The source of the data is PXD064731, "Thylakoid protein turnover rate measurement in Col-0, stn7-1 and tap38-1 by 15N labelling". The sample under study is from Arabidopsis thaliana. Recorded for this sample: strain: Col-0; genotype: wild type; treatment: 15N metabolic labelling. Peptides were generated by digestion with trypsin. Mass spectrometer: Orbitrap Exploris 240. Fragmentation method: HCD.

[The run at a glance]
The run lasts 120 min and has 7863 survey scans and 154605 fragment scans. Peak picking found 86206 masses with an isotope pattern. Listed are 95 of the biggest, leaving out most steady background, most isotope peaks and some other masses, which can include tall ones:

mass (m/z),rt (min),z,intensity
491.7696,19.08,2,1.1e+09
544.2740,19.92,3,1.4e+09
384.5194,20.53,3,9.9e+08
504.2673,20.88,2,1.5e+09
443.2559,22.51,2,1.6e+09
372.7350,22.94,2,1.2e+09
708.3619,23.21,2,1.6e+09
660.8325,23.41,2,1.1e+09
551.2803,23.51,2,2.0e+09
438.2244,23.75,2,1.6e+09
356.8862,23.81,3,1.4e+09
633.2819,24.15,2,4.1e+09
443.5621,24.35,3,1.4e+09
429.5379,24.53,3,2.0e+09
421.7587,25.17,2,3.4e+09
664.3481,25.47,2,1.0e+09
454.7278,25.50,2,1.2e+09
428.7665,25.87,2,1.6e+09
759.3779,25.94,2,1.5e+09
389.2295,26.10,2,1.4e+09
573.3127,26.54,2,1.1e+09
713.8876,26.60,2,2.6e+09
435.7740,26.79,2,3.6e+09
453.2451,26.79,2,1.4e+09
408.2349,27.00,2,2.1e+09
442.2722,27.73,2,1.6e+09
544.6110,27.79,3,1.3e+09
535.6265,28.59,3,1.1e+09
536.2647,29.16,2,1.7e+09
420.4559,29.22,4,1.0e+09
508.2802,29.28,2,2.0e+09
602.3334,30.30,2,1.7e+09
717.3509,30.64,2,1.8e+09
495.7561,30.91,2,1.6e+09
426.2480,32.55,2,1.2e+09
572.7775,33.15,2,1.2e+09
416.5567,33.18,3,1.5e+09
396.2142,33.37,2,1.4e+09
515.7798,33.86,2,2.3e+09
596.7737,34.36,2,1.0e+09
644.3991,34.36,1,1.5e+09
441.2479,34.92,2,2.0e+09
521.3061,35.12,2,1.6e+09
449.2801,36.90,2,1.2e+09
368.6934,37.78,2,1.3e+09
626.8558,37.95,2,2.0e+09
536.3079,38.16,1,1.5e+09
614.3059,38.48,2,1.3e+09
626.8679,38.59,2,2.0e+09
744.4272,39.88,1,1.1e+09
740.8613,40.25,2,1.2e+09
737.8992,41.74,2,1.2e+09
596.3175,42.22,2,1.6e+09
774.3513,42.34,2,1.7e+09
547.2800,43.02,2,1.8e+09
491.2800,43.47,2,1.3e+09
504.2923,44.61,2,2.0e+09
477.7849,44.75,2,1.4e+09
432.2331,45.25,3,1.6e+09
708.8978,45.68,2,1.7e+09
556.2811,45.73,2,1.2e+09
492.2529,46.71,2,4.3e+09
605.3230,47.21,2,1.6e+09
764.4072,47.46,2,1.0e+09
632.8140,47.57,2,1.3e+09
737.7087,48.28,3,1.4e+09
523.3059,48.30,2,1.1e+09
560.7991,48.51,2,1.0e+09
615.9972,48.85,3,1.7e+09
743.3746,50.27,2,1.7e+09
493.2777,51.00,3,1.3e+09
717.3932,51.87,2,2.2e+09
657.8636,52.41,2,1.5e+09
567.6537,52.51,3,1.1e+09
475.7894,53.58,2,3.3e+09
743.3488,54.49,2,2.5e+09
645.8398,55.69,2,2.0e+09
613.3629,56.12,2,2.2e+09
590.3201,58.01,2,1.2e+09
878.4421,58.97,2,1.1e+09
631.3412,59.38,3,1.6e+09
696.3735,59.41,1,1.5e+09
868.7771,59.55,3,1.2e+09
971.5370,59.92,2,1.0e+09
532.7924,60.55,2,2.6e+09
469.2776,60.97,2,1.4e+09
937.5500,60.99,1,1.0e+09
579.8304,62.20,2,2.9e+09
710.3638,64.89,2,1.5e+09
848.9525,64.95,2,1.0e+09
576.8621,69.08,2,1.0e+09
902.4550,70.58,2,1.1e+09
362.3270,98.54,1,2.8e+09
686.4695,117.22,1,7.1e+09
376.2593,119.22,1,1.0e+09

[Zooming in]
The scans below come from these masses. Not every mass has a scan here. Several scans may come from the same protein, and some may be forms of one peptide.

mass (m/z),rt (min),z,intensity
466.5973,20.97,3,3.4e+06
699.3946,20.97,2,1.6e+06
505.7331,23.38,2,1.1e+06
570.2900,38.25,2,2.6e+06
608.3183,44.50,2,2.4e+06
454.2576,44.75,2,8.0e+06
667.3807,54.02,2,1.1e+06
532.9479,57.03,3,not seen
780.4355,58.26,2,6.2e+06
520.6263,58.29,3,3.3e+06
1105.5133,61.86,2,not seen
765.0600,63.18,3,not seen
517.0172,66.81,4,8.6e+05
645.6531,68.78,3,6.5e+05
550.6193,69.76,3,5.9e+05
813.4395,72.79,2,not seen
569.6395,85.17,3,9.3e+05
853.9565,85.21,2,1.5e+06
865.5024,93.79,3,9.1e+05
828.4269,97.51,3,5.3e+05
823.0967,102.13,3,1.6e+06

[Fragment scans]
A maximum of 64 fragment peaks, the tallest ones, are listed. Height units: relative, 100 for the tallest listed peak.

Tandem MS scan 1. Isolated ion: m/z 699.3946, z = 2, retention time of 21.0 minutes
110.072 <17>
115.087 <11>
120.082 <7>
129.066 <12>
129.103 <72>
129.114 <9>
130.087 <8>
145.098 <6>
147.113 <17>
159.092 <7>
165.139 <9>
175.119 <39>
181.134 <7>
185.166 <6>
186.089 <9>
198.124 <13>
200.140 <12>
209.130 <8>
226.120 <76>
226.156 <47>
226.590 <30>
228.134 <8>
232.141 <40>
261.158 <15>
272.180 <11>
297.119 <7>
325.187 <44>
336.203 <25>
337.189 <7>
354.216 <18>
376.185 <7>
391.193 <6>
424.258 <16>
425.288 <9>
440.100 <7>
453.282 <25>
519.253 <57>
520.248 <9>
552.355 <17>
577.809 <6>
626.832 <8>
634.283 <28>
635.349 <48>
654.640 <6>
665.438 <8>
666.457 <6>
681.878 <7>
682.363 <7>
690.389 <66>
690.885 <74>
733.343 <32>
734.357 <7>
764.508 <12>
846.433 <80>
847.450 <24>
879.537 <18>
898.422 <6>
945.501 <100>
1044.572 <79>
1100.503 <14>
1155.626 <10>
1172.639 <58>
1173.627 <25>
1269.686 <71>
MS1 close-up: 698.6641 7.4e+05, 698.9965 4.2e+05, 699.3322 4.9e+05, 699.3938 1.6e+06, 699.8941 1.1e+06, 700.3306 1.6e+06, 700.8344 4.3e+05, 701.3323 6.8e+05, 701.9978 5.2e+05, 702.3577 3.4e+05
Peak identities: 129.114: Imm-R; 175.119: y(1); 198.124: internal PQ-CO; 200.140: internal QV-CO; 209.130: b(2)-NH3; 226.120: internal PQ; 226.156: b(2); 228.134: internal QV; 325.187: internal PQV; 336.203: b(3)-H2O; 337.189: b(3)-NH3; 354.216: b(3); 391.193: y(3); 424.258: internal PQVV; 425.288: a(4); 453.282: b(4); 519.253: y(4); 552.355: b(5); 577.809: y(10)-H2O++; 626.832: y(11)-NH3++; 634.283: y(5); 635.349: y(11)++; 665.438: b(6); 690.389: precursor-H2O++; 690.885: precursor-NH3++; 733.343: y(6); 764.508: b(7); 846.433: y(7); 879.537: b(8); 945.501: y(8); 1044.572: y(9); 1172.639: y(10); 1269.686: y(11)
Likeliest peptide: KPQVVLVDQSER, 0.99
From: Alternative NAD(P)H-ubiquinone oxidoreductase C1, chloroplastic/mitochondrial (NDC1, Q8GXR9)

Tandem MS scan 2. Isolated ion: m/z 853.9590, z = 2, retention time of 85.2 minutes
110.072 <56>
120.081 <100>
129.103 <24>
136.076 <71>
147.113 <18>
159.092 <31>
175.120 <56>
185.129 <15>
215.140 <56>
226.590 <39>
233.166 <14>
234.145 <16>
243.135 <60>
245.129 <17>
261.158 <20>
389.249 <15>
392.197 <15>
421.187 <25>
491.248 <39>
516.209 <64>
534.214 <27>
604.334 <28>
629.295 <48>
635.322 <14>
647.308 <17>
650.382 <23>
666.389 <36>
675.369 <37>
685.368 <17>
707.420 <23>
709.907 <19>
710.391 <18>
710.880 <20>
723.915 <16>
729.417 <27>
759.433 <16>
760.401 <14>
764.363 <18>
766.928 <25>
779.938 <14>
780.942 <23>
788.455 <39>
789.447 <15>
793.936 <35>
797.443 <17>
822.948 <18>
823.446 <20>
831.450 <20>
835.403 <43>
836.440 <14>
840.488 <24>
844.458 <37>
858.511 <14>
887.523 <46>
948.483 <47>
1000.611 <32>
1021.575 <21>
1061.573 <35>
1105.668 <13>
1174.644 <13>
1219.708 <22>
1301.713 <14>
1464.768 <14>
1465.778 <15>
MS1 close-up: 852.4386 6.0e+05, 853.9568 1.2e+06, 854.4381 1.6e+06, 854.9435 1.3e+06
Peak identities: 129.103: y(1)-H2O; 136.076: Imm-Y; 147.113: y(1); 159.092: Imm-W; 215.140: a(2); 234.145: y(2); 243.135: b(2); 491.248: y(5); 604.334: y(6); 675.369: y(7); 788.455: y(8); 887.523: y(9); 1000.611: y(10); 1301.713: y(12); 1464.768: y(13); 1465.778: y(13) iso1
Likeliest peptide: IEYDWLVLALGAESK, 0.99
From: Alternative NAD(P)H-ubiquinone oxidoreductase C1, chloroplastic/mitochondrial (NDC1, Q8GXR9)

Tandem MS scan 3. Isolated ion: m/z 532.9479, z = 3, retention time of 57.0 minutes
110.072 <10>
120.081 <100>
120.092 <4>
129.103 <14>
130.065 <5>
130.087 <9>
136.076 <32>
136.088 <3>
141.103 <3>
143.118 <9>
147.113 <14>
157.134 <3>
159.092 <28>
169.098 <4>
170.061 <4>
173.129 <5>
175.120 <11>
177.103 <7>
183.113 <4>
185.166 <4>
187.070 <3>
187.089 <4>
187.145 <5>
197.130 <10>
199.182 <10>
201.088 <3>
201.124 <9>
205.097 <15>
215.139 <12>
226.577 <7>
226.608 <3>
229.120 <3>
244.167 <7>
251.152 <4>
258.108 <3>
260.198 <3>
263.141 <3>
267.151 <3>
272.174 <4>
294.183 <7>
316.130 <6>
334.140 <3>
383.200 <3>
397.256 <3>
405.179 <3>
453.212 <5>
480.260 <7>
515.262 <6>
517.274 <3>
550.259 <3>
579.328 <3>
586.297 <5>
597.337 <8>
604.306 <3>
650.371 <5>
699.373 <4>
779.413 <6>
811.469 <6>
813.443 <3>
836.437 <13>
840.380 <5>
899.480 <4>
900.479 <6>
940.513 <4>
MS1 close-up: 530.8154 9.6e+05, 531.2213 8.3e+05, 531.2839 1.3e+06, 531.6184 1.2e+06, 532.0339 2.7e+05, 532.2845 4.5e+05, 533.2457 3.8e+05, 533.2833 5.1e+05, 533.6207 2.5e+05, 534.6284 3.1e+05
Peak identities: 110.072: Imm-H; 129.103: y(1)-H2O; 130.087: y(1)-NH3; 147.113: y(1); 159.092: Imm-W; 215.139: a(2); 260.198: y(2); 397.256: y(3); 579.328: y(5)-H2O; 597.337: y(5); 811.469: y(7); 940.513: y(8)
Likeliest peptide: ELWEVETLAEHIK, 0.99
From: E3 ubiquitin-protein ligase UPL3 (UPL3, Q6WWW4)

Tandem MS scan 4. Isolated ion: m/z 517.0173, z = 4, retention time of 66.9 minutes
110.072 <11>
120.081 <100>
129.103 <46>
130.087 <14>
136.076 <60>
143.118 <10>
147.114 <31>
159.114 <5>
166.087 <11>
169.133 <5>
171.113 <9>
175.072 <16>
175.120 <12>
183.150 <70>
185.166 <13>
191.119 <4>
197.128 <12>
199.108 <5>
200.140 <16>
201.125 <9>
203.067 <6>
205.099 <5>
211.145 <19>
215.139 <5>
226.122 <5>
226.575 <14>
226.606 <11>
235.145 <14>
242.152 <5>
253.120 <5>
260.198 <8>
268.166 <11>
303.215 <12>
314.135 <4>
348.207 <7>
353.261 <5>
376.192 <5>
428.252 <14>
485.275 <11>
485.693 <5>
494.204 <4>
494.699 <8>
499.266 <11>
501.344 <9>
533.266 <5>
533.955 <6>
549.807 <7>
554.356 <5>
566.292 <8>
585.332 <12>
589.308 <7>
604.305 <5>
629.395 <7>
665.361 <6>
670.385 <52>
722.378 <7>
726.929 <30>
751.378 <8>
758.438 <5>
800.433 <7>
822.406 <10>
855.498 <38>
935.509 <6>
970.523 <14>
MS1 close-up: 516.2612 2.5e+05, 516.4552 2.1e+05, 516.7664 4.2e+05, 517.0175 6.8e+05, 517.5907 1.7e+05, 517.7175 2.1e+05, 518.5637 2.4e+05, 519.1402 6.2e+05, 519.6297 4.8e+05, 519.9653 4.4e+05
Peak identities: 110.072: Imm-H; 120.081: Imm-F; 136.076: Imm-Y; 175.072: a(2); 175.120: y(1); 203.067: b(2); 303.215: y(2); 376.192: y(6)++; 533.266: y(4); 533.955: y(14)+++; 604.305: y(5); 751.378: y(6); 800.433: y(14)++; 822.406: y(7); 935.509: y(8)
Likeliest peptide: DSYVSVEHLVLAFADDKR selected as M+1, 0.95
From: Chaperone protein ClpB3, chloroplastic (CLPB3, Q9LF37)

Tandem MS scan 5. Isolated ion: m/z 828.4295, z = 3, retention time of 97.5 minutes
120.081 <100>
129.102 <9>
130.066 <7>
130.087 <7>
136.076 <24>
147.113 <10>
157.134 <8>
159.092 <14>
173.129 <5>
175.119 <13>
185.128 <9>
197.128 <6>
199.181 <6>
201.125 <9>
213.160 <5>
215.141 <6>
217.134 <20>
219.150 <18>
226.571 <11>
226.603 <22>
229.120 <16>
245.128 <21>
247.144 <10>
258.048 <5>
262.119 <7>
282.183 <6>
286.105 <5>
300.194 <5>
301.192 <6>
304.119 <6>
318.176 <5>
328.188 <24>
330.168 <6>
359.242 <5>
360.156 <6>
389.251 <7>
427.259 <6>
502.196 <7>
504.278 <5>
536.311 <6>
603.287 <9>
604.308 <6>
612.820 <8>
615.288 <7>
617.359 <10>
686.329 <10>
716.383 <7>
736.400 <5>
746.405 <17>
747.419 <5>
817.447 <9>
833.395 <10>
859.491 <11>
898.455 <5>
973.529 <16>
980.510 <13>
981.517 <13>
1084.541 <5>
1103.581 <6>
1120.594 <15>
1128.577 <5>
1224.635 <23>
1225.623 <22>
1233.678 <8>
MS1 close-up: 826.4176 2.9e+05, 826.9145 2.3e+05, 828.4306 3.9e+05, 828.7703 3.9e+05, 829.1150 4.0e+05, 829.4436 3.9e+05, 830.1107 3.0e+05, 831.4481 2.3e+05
Peak identities: 120.081: Imm-F; 136.076: Imm-Y; 175.119: y(1); 201.125: a(2); 229.120: b(2); 300.194: a(3); 328.188: b(3); 359.242: y(3); 427.259: b(4); 502.196: internal PGAM[+15.9949]E; 604.308: y(10)-NH3++; 612.820: y(10)++; 615.288: internal PGAM[+15.9949]EL; 817.447: y(7); 980.510: y(8); 981.517: y(8) iso1; 1224.635: y(10)
Likeliest peptide: LDVVPGAM[+15.9949]ELAFPFYTLEDAIR, 0.90
From: Alternative NAD(P)H-ubiquinone oxidoreductase C1, chloroplastic/mitochondrial (NDC1, Q8GXR9)
Further peaks fit a co-eluting peptide: FVETFASSTPALLFNLELDTLR, 3+, precursor 828.77. Ions: 247.144: b(2); 389.251: y(3); 504.278: y(4); 746.405: y(6); 859.491: y(7)

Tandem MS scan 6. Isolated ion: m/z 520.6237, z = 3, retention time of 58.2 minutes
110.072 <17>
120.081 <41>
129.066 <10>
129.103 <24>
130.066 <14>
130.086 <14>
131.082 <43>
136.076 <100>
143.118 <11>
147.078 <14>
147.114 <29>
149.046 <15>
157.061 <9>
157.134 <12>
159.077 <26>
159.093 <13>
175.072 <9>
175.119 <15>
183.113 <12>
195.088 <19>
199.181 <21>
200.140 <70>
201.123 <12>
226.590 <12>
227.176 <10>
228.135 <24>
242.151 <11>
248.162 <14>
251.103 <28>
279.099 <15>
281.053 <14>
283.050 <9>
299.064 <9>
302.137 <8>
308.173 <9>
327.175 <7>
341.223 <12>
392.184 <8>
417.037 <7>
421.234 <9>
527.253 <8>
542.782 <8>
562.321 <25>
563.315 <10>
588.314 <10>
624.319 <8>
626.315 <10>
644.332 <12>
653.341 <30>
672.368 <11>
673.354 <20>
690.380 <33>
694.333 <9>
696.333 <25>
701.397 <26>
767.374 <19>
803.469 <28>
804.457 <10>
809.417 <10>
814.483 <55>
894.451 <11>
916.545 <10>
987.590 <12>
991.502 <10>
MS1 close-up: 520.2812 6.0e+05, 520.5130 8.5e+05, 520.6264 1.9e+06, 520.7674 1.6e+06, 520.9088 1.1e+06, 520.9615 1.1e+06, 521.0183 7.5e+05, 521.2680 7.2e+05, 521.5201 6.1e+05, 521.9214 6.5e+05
Peak identities: 129.103: y(1)-H2O; 130.086: y(1)-NH3; 131.082: a(2); 147.114: y(1); 159.077: b(2); 248.162: y(2); 302.137: internal VDS; 562.321: y(5); 626.315: b(7)-H2O; 644.332: b(7); 672.368: y(6)-H2O; 673.354: y(6)-NH3; 690.380: y(6); 701.397: y(13)++; 803.469: y(7); 916.545: y(8); 987.590: y(9)
Likeliest peptide: SAVDSIALLQSNLTK, 0.90
From: Alternative NAD(P)H-ubiquinone oxidoreductase C1, chloroplastic/mitochondrial (NDC1, Q8GXR9)
Further peaks fit a co-eluting peptide: GHLSVSDLLDYINPSHNAK, 4+, precursor 520.77. Ions: 195.088: b(2); 308.173: b(3); 653.341: y(6); 696.333: b(7); 809.417: b(8)

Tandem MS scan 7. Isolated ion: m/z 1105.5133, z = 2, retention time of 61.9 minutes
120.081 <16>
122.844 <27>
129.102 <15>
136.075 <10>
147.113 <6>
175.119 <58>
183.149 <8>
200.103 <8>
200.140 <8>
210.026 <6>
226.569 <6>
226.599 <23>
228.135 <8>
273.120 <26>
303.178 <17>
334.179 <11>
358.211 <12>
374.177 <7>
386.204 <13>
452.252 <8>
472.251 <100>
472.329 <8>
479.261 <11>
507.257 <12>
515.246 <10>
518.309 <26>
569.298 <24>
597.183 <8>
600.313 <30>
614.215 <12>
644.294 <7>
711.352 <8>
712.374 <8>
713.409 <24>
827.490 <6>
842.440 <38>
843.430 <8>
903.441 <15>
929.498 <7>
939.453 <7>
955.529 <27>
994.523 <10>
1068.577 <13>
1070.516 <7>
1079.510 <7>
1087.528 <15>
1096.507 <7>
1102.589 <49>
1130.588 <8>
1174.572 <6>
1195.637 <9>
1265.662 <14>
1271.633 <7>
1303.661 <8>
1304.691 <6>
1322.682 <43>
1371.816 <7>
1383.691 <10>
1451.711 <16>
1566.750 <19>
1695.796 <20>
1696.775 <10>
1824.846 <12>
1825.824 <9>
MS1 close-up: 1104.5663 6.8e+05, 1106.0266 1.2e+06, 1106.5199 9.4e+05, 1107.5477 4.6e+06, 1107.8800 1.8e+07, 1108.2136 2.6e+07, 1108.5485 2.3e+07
Peak identities: 120.081: Imm-F; 136.075: Imm-Y; 175.119: y(1); 200.140: internal NL-CO; 228.135: internal NL; 273.120: b(3); 358.211: a(4); 386.204: b(4); 472.251: y(4); 515.246: b(5); 600.313: y(5); 644.294: b(6); 842.440: y(7); 955.529: y(8); 1096.507: precursor-H2O++; 1102.589: y(9); 1265.662: y(10); 1322.682: y(11); 1451.711: y(12); 1566.750: y(13); 1695.796: y(14); 1824.846: y(15)
Likeliest peptide: ASNLEEDEGYFLELQPAER, 0.99
From: Alternative NAD(P)H-ubiquinone oxidoreductase C1, chloroplastic/mitochondrial (NDC1, Q8GXR9)

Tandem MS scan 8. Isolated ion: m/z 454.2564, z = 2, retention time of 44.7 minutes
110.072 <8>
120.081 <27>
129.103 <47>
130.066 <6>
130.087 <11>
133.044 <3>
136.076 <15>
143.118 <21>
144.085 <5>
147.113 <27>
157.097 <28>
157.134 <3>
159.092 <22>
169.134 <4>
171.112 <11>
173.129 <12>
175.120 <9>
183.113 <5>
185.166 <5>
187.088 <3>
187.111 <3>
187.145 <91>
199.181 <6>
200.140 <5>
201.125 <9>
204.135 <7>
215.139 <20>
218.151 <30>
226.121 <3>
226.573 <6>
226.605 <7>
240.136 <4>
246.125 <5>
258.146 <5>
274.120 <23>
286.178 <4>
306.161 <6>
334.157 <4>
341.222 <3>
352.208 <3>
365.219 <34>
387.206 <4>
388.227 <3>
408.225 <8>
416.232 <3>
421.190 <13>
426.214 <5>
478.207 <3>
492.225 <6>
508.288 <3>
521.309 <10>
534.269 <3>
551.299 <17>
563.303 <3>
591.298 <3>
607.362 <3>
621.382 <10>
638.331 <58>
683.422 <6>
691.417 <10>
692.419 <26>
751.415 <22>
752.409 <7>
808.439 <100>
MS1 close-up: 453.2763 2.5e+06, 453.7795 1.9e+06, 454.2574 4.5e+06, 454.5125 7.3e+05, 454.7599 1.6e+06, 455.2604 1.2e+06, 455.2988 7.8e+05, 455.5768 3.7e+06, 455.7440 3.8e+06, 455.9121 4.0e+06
Peak identities: 120.081: Imm-F; 129.103: a(2); 130.087: y(1)-NH3; 143.118: internal GI-CO; 147.113: y(1); 157.097: b(2); 159.092: Imm-W; 171.112: internal GI; 200.140: y(2)-H2O; 201.125: y(2)-NH3; 218.151: y(2); 240.136: internal GIS-H2O; 246.125: internal SW-CO; 258.146: internal GIS; 274.120: internal SW; 306.161: internal WF-CO; 334.157: internal WF; 365.219: y(3); 387.206: internal ISW; 421.190: internal SWF; 492.225: internal SWFA; 534.269: y(4)-NH3; 551.299: y(4); 638.331: y(5); 751.415: y(6); 808.439: y(7)
Likeliest peptide: VGISWFAK, 0.99
From: Alternative NAD(P)H-ubiquinone oxidoreductase C1, chloroplastic/mitochondrial (NDC1, Q8GXR9)
Further peaks fit a co-eluting peptide: TLAVLGFGK, 2+, precursor 453.28. Ions: 204.135: y(2); 215.139: b(2); 286.178: b(3); 408.225: y(4); 521.309: y(5); 691.417: y(7)

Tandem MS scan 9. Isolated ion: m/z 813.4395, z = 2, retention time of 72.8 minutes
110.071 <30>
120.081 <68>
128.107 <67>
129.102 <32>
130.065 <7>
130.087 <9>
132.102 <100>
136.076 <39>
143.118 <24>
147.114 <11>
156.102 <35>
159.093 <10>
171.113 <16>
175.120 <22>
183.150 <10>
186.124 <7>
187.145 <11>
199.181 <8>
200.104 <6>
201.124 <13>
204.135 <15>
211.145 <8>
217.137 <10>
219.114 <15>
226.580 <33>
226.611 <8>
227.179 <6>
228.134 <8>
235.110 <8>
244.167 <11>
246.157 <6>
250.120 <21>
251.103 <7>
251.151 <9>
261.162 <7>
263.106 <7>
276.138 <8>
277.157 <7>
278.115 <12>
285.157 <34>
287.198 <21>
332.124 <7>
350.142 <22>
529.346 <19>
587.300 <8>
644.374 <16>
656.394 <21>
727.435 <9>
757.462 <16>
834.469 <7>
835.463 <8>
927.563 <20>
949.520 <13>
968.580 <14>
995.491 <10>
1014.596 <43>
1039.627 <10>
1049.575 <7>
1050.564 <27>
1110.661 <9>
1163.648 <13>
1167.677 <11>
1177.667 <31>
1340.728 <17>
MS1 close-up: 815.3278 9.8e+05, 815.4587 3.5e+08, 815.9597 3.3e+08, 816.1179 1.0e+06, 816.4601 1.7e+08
Peak identities: 120.081: Imm-F; 175.120: y(1); 235.110: b(2); 332.124: b(3)-H2O; 949.520: y(8); 1050.564: y(9); 1163.648: y(10)
Likeliest peptide: FSDLLTNTGIQ[+0.9840]FLR, 0.75; FSDLLTN[+0.9840]TGIQFLR, 0.10
Localization is not certain.
From: Alternative NAD(P)H-ubiquinone oxidoreductase C1, chloroplastic/mitochondrial (NDC1, Q8GXR9), if the peptide is right

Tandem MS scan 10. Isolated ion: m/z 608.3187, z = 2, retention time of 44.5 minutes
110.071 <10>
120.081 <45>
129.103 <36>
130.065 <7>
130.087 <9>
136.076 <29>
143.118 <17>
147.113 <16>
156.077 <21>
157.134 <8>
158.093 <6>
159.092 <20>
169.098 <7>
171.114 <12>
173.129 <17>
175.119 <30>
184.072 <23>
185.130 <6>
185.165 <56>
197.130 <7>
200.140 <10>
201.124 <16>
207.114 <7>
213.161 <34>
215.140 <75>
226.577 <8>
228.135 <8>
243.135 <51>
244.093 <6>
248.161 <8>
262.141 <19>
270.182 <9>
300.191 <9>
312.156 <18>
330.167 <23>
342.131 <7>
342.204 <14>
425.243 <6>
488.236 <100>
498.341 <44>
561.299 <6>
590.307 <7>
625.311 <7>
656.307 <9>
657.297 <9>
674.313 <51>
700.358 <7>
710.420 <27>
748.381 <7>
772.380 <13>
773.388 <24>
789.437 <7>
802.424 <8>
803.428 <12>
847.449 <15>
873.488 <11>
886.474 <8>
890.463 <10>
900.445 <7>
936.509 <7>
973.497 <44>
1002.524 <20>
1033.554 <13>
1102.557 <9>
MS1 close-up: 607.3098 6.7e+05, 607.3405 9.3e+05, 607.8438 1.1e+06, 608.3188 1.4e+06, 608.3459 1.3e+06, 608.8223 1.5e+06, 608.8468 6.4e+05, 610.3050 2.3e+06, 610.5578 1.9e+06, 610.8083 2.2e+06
Peak identities: 129.103: y(1)-H2O; 130.087: y(1)-NH3; 147.113: y(1); 159.092: Imm-W; 173.129: internal SL-CO; 185.165: internal LV-CO; 201.124: internal SL; 213.161: internal LV; 215.140: a(2); 243.135: b(2); 262.141: y(2); 300.191: internal SLV; 312.156: b(3)-H2O; 330.167: b(3); 342.131: internal PED; 425.243: b(4)-H2O; 488.236: y(4); 656.307: y(5)-H2O; 657.297: y(5)-NH3; 674.313: y(5); 773.388: y(6); 886.474: y(7); 973.497: y(8); 1102.557: y(9)
Likeliest peptide: LESLVWPEDK, 0.99
From: Alternative NAD(P)H-ubiquinone oxidoreductase C1, chloroplastic/mitochondrial (NDC1, Q8GXR9)

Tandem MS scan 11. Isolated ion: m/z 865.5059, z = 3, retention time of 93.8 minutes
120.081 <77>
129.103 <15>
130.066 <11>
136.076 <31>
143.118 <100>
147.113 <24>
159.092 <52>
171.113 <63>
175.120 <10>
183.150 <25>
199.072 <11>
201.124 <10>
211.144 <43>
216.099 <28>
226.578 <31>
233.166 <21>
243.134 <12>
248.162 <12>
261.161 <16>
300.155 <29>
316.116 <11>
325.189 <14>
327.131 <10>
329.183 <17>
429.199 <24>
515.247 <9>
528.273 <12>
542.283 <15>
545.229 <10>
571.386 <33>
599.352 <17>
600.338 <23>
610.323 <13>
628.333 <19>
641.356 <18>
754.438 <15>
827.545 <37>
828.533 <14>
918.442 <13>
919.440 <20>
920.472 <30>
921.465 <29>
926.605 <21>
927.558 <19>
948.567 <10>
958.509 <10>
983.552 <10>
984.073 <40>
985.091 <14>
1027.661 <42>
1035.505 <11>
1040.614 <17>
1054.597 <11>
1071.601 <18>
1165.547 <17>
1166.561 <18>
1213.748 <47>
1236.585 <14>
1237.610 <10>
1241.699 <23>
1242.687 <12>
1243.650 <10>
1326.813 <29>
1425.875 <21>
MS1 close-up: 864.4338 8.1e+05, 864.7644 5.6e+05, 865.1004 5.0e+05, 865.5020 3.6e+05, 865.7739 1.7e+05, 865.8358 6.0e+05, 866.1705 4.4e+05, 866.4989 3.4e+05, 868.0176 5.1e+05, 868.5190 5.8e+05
Peak identities: 129.103: y(1)-H2O; 143.118: a(2); 147.113: y(1); 159.092: Imm-W; 171.113: b(2); 183.150: internal PL-CO; 201.124: internal TV; 211.144: internal PL; 216.099: internal SQ; 243.134: internal LE; 248.162: y(2); 300.155: b(3); 316.116: internal EAD; 329.183: internal SQI; 429.199: internal IEAD; 515.247: b(5); 571.386: y(5); 600.338: a(6); 610.323: b(6)-H2O; 628.333: b(6); 827.545: y(8); 926.605: y(9); 927.558: y(17)++; 984.073: y(18)++; 1027.661: y(10); 1040.614: y(19)++; 1213.748: y(11); 1326.813: y(12); 1425.875: y(13)
Likeliest peptide: GLESQIIEADIVLWTVGAKPLLTK, 0.99
From: Alternative NAD(P)H-ubiquinone oxidoreductase C1, chloroplastic/mitochondrial (NDC1, Q8GXR9)

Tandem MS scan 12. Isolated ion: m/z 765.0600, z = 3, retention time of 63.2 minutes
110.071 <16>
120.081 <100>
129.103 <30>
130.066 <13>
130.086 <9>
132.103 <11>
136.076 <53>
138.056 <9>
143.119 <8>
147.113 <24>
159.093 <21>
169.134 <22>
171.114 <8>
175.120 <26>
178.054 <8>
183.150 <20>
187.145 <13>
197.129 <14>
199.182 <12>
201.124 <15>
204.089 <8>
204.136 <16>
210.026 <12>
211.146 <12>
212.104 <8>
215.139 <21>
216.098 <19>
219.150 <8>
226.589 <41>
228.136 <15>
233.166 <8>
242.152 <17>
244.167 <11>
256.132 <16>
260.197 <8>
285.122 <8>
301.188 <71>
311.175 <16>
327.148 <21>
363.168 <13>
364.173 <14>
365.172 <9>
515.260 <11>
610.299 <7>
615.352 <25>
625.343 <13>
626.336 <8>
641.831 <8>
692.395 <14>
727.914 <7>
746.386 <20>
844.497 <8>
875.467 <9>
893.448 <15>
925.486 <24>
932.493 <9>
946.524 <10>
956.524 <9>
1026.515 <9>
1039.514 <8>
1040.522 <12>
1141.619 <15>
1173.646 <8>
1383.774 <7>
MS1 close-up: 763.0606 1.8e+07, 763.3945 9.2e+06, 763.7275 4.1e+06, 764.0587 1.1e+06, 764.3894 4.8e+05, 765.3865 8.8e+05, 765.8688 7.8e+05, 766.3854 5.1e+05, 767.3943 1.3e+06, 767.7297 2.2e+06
Peak identities: 120.081: Imm-F; 129.103: y(1)-H2O; 130.086: y(1)-NH3; 147.113: y(1); 204.136: y(2); 242.152: b(3); 256.132: internal GPT; 311.175: b(4)-H2O; 615.352: y(7); 626.336: b(13)-H2O++; 746.386: y(8); 925.486: y(18)++; 946.524: b(10)-H2O; 1026.515: y(20)++
Likeliest peptide: AGLSDPGRPIASFMFMGPTGVGK, 0.90
From: Chaperone protein ClpB3, chloroplastic (CLPB3, Q9LF37)

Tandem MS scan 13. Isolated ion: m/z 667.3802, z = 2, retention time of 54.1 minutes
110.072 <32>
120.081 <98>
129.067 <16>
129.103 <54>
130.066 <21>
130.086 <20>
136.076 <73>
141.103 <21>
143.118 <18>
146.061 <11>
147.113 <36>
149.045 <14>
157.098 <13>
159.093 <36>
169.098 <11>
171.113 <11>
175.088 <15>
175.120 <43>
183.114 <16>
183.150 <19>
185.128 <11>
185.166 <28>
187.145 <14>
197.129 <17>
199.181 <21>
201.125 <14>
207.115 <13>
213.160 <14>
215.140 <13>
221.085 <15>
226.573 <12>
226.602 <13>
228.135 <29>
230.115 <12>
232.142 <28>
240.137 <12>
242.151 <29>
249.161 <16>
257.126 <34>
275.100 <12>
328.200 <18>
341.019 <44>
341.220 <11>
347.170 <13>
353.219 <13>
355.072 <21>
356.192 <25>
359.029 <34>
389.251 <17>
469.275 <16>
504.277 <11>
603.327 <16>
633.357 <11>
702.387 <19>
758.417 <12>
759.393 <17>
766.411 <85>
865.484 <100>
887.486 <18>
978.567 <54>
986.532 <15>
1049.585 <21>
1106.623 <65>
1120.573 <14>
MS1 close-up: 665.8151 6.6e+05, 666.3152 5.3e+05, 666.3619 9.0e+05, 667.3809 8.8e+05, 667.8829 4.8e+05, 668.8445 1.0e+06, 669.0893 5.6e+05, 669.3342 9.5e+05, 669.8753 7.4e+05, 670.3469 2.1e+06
Peak identities: 129.067: b(2); 136.076: Imm-Y; 175.120: y(1); 228.135: b(3); 242.151: internal GAL; 328.200: a(5); 341.220: internal VGAL; 356.192: b(5); 389.251: y(3); 469.275: b(6); 504.277: y(4); 766.411: y(6); 865.484: y(7); 978.567: y(8); 1049.585: y(9); 1106.623: y(10)
Likeliest peptide: GAVGALVVYDITR, 0.99
From: Ras-related protein RABA5c (RABA5C, P28187) (or a close relative)

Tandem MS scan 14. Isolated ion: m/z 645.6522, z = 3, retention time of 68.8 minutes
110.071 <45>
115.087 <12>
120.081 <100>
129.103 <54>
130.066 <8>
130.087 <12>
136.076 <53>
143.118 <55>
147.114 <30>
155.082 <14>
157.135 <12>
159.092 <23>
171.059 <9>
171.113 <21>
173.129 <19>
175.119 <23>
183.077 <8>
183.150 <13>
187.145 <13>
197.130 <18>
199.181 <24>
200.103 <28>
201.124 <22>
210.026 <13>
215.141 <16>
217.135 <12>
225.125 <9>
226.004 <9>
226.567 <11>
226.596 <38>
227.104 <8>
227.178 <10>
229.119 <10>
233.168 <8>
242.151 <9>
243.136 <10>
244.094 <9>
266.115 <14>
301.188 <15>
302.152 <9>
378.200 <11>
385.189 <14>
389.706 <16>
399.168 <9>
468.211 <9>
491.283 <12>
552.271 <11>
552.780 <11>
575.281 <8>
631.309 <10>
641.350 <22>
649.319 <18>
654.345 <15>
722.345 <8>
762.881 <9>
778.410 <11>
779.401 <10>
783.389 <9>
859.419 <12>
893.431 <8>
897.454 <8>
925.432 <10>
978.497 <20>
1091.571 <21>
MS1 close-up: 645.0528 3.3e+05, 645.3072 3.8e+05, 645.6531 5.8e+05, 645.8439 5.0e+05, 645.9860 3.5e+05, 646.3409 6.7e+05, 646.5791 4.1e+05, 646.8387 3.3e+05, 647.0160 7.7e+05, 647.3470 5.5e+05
Peak identities: 129.103: y(1)-H2O; 130.087: y(1)-NH3; 136.076: Imm-Y; 147.114: y(1); 197.130: a(2); 225.125: b(2); 378.200: y(4); 468.211: b(4); 491.283: y(5); 654.345: y(6); 783.389: y(7); 925.432: b(8)
Likeliest peptide: [-17.0265]-QLNEAEKELNEYLSSGK, 0.99
From: Chaperone protein ClpB3, chloroplastic (CLPB3, Q9LF37)

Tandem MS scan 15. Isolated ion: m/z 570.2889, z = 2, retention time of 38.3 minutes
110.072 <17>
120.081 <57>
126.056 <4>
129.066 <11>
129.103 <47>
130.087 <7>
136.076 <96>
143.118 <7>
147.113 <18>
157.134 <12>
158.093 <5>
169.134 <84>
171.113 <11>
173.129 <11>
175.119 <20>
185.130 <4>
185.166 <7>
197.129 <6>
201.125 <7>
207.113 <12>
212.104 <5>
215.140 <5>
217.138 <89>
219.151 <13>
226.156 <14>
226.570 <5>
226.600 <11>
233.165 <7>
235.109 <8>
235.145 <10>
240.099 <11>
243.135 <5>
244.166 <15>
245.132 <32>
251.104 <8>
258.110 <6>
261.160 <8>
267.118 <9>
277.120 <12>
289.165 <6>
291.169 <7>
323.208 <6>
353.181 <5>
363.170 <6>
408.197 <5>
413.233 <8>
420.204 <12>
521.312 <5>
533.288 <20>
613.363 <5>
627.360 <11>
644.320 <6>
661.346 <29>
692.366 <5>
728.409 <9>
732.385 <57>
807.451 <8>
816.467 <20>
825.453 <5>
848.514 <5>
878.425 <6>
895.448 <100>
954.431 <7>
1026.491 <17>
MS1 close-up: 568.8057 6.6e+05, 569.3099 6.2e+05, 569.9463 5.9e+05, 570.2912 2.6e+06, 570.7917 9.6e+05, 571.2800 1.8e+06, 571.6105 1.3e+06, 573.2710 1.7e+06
Peak identities: 136.076: Imm-Y; 158.093: y(1)-NH3; 175.119: y(1); 207.113: internal YA-CO; 217.138: a(2); 235.109: internal YA; 245.132: b(2); 289.165: y(2); 363.170: internal YAQ; 408.197: b(3); 420.204: y(3); 533.288: y(4); 644.320: y(5)-NH3; 661.346: y(5); 732.385: y(6); 878.425: y(7)-NH3; 895.448: y(7); 1026.491: y(8)
Likeliest peptide: LMYAQLMNR, 0.99
From: Protein CHLOROPLAST J-LIKE DOMAIN 1, chloroplastic (CJD1, Q93WG3)

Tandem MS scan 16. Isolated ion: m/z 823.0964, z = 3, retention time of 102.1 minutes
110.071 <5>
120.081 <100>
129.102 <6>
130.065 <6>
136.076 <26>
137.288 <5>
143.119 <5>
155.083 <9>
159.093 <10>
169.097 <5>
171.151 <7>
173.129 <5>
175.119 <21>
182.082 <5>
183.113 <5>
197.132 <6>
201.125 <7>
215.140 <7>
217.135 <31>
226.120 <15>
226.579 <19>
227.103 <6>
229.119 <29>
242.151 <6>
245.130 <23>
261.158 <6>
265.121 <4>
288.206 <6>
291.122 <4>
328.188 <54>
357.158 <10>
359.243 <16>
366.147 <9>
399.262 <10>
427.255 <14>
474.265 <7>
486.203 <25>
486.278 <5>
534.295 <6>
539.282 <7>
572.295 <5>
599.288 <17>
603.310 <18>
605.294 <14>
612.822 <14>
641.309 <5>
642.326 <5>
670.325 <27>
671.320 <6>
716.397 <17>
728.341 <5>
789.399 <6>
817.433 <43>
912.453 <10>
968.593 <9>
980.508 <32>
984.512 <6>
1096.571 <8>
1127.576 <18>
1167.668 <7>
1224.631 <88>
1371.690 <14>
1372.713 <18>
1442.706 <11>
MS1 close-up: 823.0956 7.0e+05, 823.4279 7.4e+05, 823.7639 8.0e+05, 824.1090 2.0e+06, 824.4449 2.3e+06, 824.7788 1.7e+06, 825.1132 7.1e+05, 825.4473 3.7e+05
Relative to scan 5, the neutral mass is about 16.00 Da lighter. Recurring here: scan 5's b(3), b(4), y(1), y(3), y(7), y(8), y(10) and y(10)++.
Peak identities: 120.081: Imm-F; 136.076: Imm-Y; 155.083: internal PG; 175.119: y(1); 201.125: a(2); 215.140: internal TL; 217.135: internal FP-CO; 226.120: internal PGA; 229.119: b(2); 245.130: internal FP; 265.121: internal YT; 288.206: y(2); 328.188: b(3); 357.158: internal PGAM; 359.243: y(3); 399.262: a(4); 427.255: b(4); 474.265: y(4); 486.203: internal PGAME; 599.288: internal PGAMEL; 603.310: y(5); 612.822: y(10)++; 716.397: y(6); 817.433: y(7); 912.453: b(9); 980.508: y(8); 1096.571: b(11); 1127.576: y(9); 1224.631: y(10); 1371.690: y(11)
Likeliest peptide: LDVVPGAMELAFPFYTLEDAIR, 0.99
From: Alternative NAD(P)H-ubiquinone oxidoreductase C1, chloroplastic/mitochondrial (NDC1, Q8GXR9)

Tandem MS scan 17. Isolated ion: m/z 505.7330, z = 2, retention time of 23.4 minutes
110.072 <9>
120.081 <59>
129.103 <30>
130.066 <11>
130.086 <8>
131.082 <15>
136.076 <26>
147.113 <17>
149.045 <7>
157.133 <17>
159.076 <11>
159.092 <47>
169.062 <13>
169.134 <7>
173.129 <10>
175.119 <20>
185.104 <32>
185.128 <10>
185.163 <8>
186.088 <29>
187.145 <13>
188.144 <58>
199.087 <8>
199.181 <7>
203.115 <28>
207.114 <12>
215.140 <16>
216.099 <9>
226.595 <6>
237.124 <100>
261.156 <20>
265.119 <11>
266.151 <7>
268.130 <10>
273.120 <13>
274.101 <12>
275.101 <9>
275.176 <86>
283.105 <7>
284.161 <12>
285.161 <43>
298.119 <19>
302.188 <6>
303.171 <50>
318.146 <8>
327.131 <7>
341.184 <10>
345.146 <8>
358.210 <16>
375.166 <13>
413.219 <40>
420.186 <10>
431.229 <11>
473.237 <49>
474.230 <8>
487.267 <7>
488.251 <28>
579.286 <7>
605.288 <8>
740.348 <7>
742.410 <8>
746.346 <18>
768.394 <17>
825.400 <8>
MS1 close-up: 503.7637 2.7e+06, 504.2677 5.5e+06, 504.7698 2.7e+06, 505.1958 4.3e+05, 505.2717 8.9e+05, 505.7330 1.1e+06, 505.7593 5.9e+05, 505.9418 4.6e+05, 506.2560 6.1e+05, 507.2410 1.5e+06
Peak identities: 129.103: y(1)-H2O; 130.086: y(1)-NH3; 136.076: Imm-Y; 147.113: y(1); 159.092: Imm-W; 237.124: y(4)++; 261.156: y(2); 265.119: b(2); 327.131: internal PDN; 473.237: y(4); 746.346: y(6)
Likeliest peptide: TYSWPDNK, 0.90
From: Alternative NAD(P)H-ubiquinone oxidoreductase C1, chloroplastic/mitochondrial (NDC1, Q8GXR9)

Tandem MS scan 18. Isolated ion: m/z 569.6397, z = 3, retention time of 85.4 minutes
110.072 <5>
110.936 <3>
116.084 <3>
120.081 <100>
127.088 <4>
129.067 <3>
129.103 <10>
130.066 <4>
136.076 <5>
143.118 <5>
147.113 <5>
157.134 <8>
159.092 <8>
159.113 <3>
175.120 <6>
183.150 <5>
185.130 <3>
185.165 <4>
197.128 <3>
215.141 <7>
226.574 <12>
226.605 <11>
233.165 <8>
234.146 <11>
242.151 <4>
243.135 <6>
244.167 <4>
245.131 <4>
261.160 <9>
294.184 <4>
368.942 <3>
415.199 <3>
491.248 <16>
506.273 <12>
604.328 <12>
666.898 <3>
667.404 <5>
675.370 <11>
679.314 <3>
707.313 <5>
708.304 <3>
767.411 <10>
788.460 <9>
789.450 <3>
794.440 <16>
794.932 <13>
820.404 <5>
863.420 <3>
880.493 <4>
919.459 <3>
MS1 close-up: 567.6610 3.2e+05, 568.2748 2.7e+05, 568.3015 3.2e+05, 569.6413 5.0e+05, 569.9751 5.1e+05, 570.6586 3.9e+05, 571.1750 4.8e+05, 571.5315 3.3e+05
The same neutral mass as scan 2, at another charge and at about the same time. The peaks in common include scan 2's b(2), y(1), y(2), y(5), y(6), y(7) and y(8).
Peak identities: 129.103: y(1)-H2O; 136.076: Imm-Y; 147.113: y(1); 159.092: Imm-W; 215.141: a(2); 234.146: y(2); 242.151: internal ALG; 243.135: b(2); 415.199: internal DWL; 491.248: y(5); 604.328: y(6); 675.370: y(7); 679.314: a(5); 707.313: b(5); 788.460: y(8); 919.459: b(7)
Likeliest peptide: IEYDWLVLALGAESK, 0.99
From: Alternative NAD(P)H-ubiquinone oxidoreductase C1, chloroplastic/mitochondrial (NDC1, Q8GXR9)

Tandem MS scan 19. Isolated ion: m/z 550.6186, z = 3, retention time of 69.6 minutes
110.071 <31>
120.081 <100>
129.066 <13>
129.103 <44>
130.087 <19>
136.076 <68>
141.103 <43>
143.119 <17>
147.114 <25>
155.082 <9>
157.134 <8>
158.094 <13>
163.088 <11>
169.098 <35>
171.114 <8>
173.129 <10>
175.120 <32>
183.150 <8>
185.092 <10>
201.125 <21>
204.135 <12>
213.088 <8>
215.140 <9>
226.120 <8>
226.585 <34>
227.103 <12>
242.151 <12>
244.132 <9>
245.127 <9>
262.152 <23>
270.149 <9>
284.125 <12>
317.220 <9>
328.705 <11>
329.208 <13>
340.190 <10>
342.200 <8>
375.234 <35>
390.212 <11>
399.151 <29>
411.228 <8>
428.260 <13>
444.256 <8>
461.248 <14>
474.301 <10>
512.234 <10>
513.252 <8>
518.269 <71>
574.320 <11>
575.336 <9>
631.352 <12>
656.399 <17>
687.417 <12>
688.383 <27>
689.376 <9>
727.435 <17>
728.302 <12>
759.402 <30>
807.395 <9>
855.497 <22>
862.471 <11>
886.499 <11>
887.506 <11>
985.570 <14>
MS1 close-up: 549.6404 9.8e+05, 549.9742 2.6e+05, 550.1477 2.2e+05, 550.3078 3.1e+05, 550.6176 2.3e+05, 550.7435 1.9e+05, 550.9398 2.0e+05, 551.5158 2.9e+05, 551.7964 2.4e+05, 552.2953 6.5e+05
Peak identities: 120.081: Imm-F; 129.066: b(2); 158.094: y(1)-NH3; 175.120: y(1); 242.151: b(3); 390.212: y(4); 461.248: y(5); 518.269: y(6); 631.352: y(7); 688.383: y(8); 759.402: y(9)
Likeliest peptide: GALSFAAAAMAGLGAASGR, 0.99
From: E3 ubiquitin-protein ligase UPL3 (UPL3, Q6WWW4)

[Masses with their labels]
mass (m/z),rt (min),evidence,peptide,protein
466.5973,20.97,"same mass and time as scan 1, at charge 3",KPQVVLVDQSER,NDC1
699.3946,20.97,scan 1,KPQVVLVDQSER,NDC1
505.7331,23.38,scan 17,TYSWPDNK,NDC1
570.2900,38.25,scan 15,LMYAQLMNR,CJD1
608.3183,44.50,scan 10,LESLVWPEDK,NDC1
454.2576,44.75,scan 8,VGISWFAK,NDC1
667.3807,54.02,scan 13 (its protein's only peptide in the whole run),GAVGALVVYDITR,RABA5C (or a close relative) (rests on one peptide)
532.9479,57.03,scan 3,ELWEVETLAEHIK,UPL3
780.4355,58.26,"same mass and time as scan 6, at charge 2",SAVDSIALLQSNLTK,NDC1
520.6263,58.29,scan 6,SAVDSIALLQSNLTK,NDC1
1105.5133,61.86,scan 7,ASNLEEDEGYFLELQPAER,NDC1
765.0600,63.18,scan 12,AGLSDPGRPIASFMFMGPTGVGK,CLPB3
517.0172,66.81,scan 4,DSYVSVEHLVLAFADDKR selected as M+1,CLPB3
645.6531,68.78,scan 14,[-17.0265]-QLNEAEKELNEYLSSGK,CLPB3
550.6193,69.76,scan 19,GALSFAAAAMAGLGAASGR,UPL3
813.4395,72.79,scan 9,FSDLLTNTGIQ[+0.9840]FLR (uncertain),"NDC1, if the peptide is right"
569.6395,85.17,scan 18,IEYDWLVLALGAESK,NDC1
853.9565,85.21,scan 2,IEYDWLVLALGAESK,NDC1
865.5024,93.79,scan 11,GLESQIIEADIVLWTVGAKPLLTK,NDC1
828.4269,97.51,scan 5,LDVVPGAM[+15.9949]ELAFPFYTLEDAIR,NDC1
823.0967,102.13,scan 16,LDVVPGAMELAFPFYTLEDAIR,NDC1

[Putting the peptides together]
- Scans 1, 2, 5, 6, 7, 8, 10, 11, 16, 17 and 18: 9 peptides of Alternative NAD(P)H-ubiquinone oxidoreductase C1, chloroplastic/mitochondrial (NDC1, Q8GXR9). These scans cover residues 72-79, 99-120, 191-227, 318-360 and 492-514 of its 519 residues. Scan 9 may belong here too.
- Scans 3 and 19: 2 peptides of E3 ubiquitin-protein ligase UPL3 (UPL3, Q6WWW4). These scans cover residues 1176-1194 and 1758-1770 of its 1888 residues.
- Scans 4, 12 and 14: 3 peptides of Chaperone protein ClpB3, chloroplastic (CLPB3, Q9LF37). These scans cover residues 179-196, 588-604 and 669-691 of its 968 residues.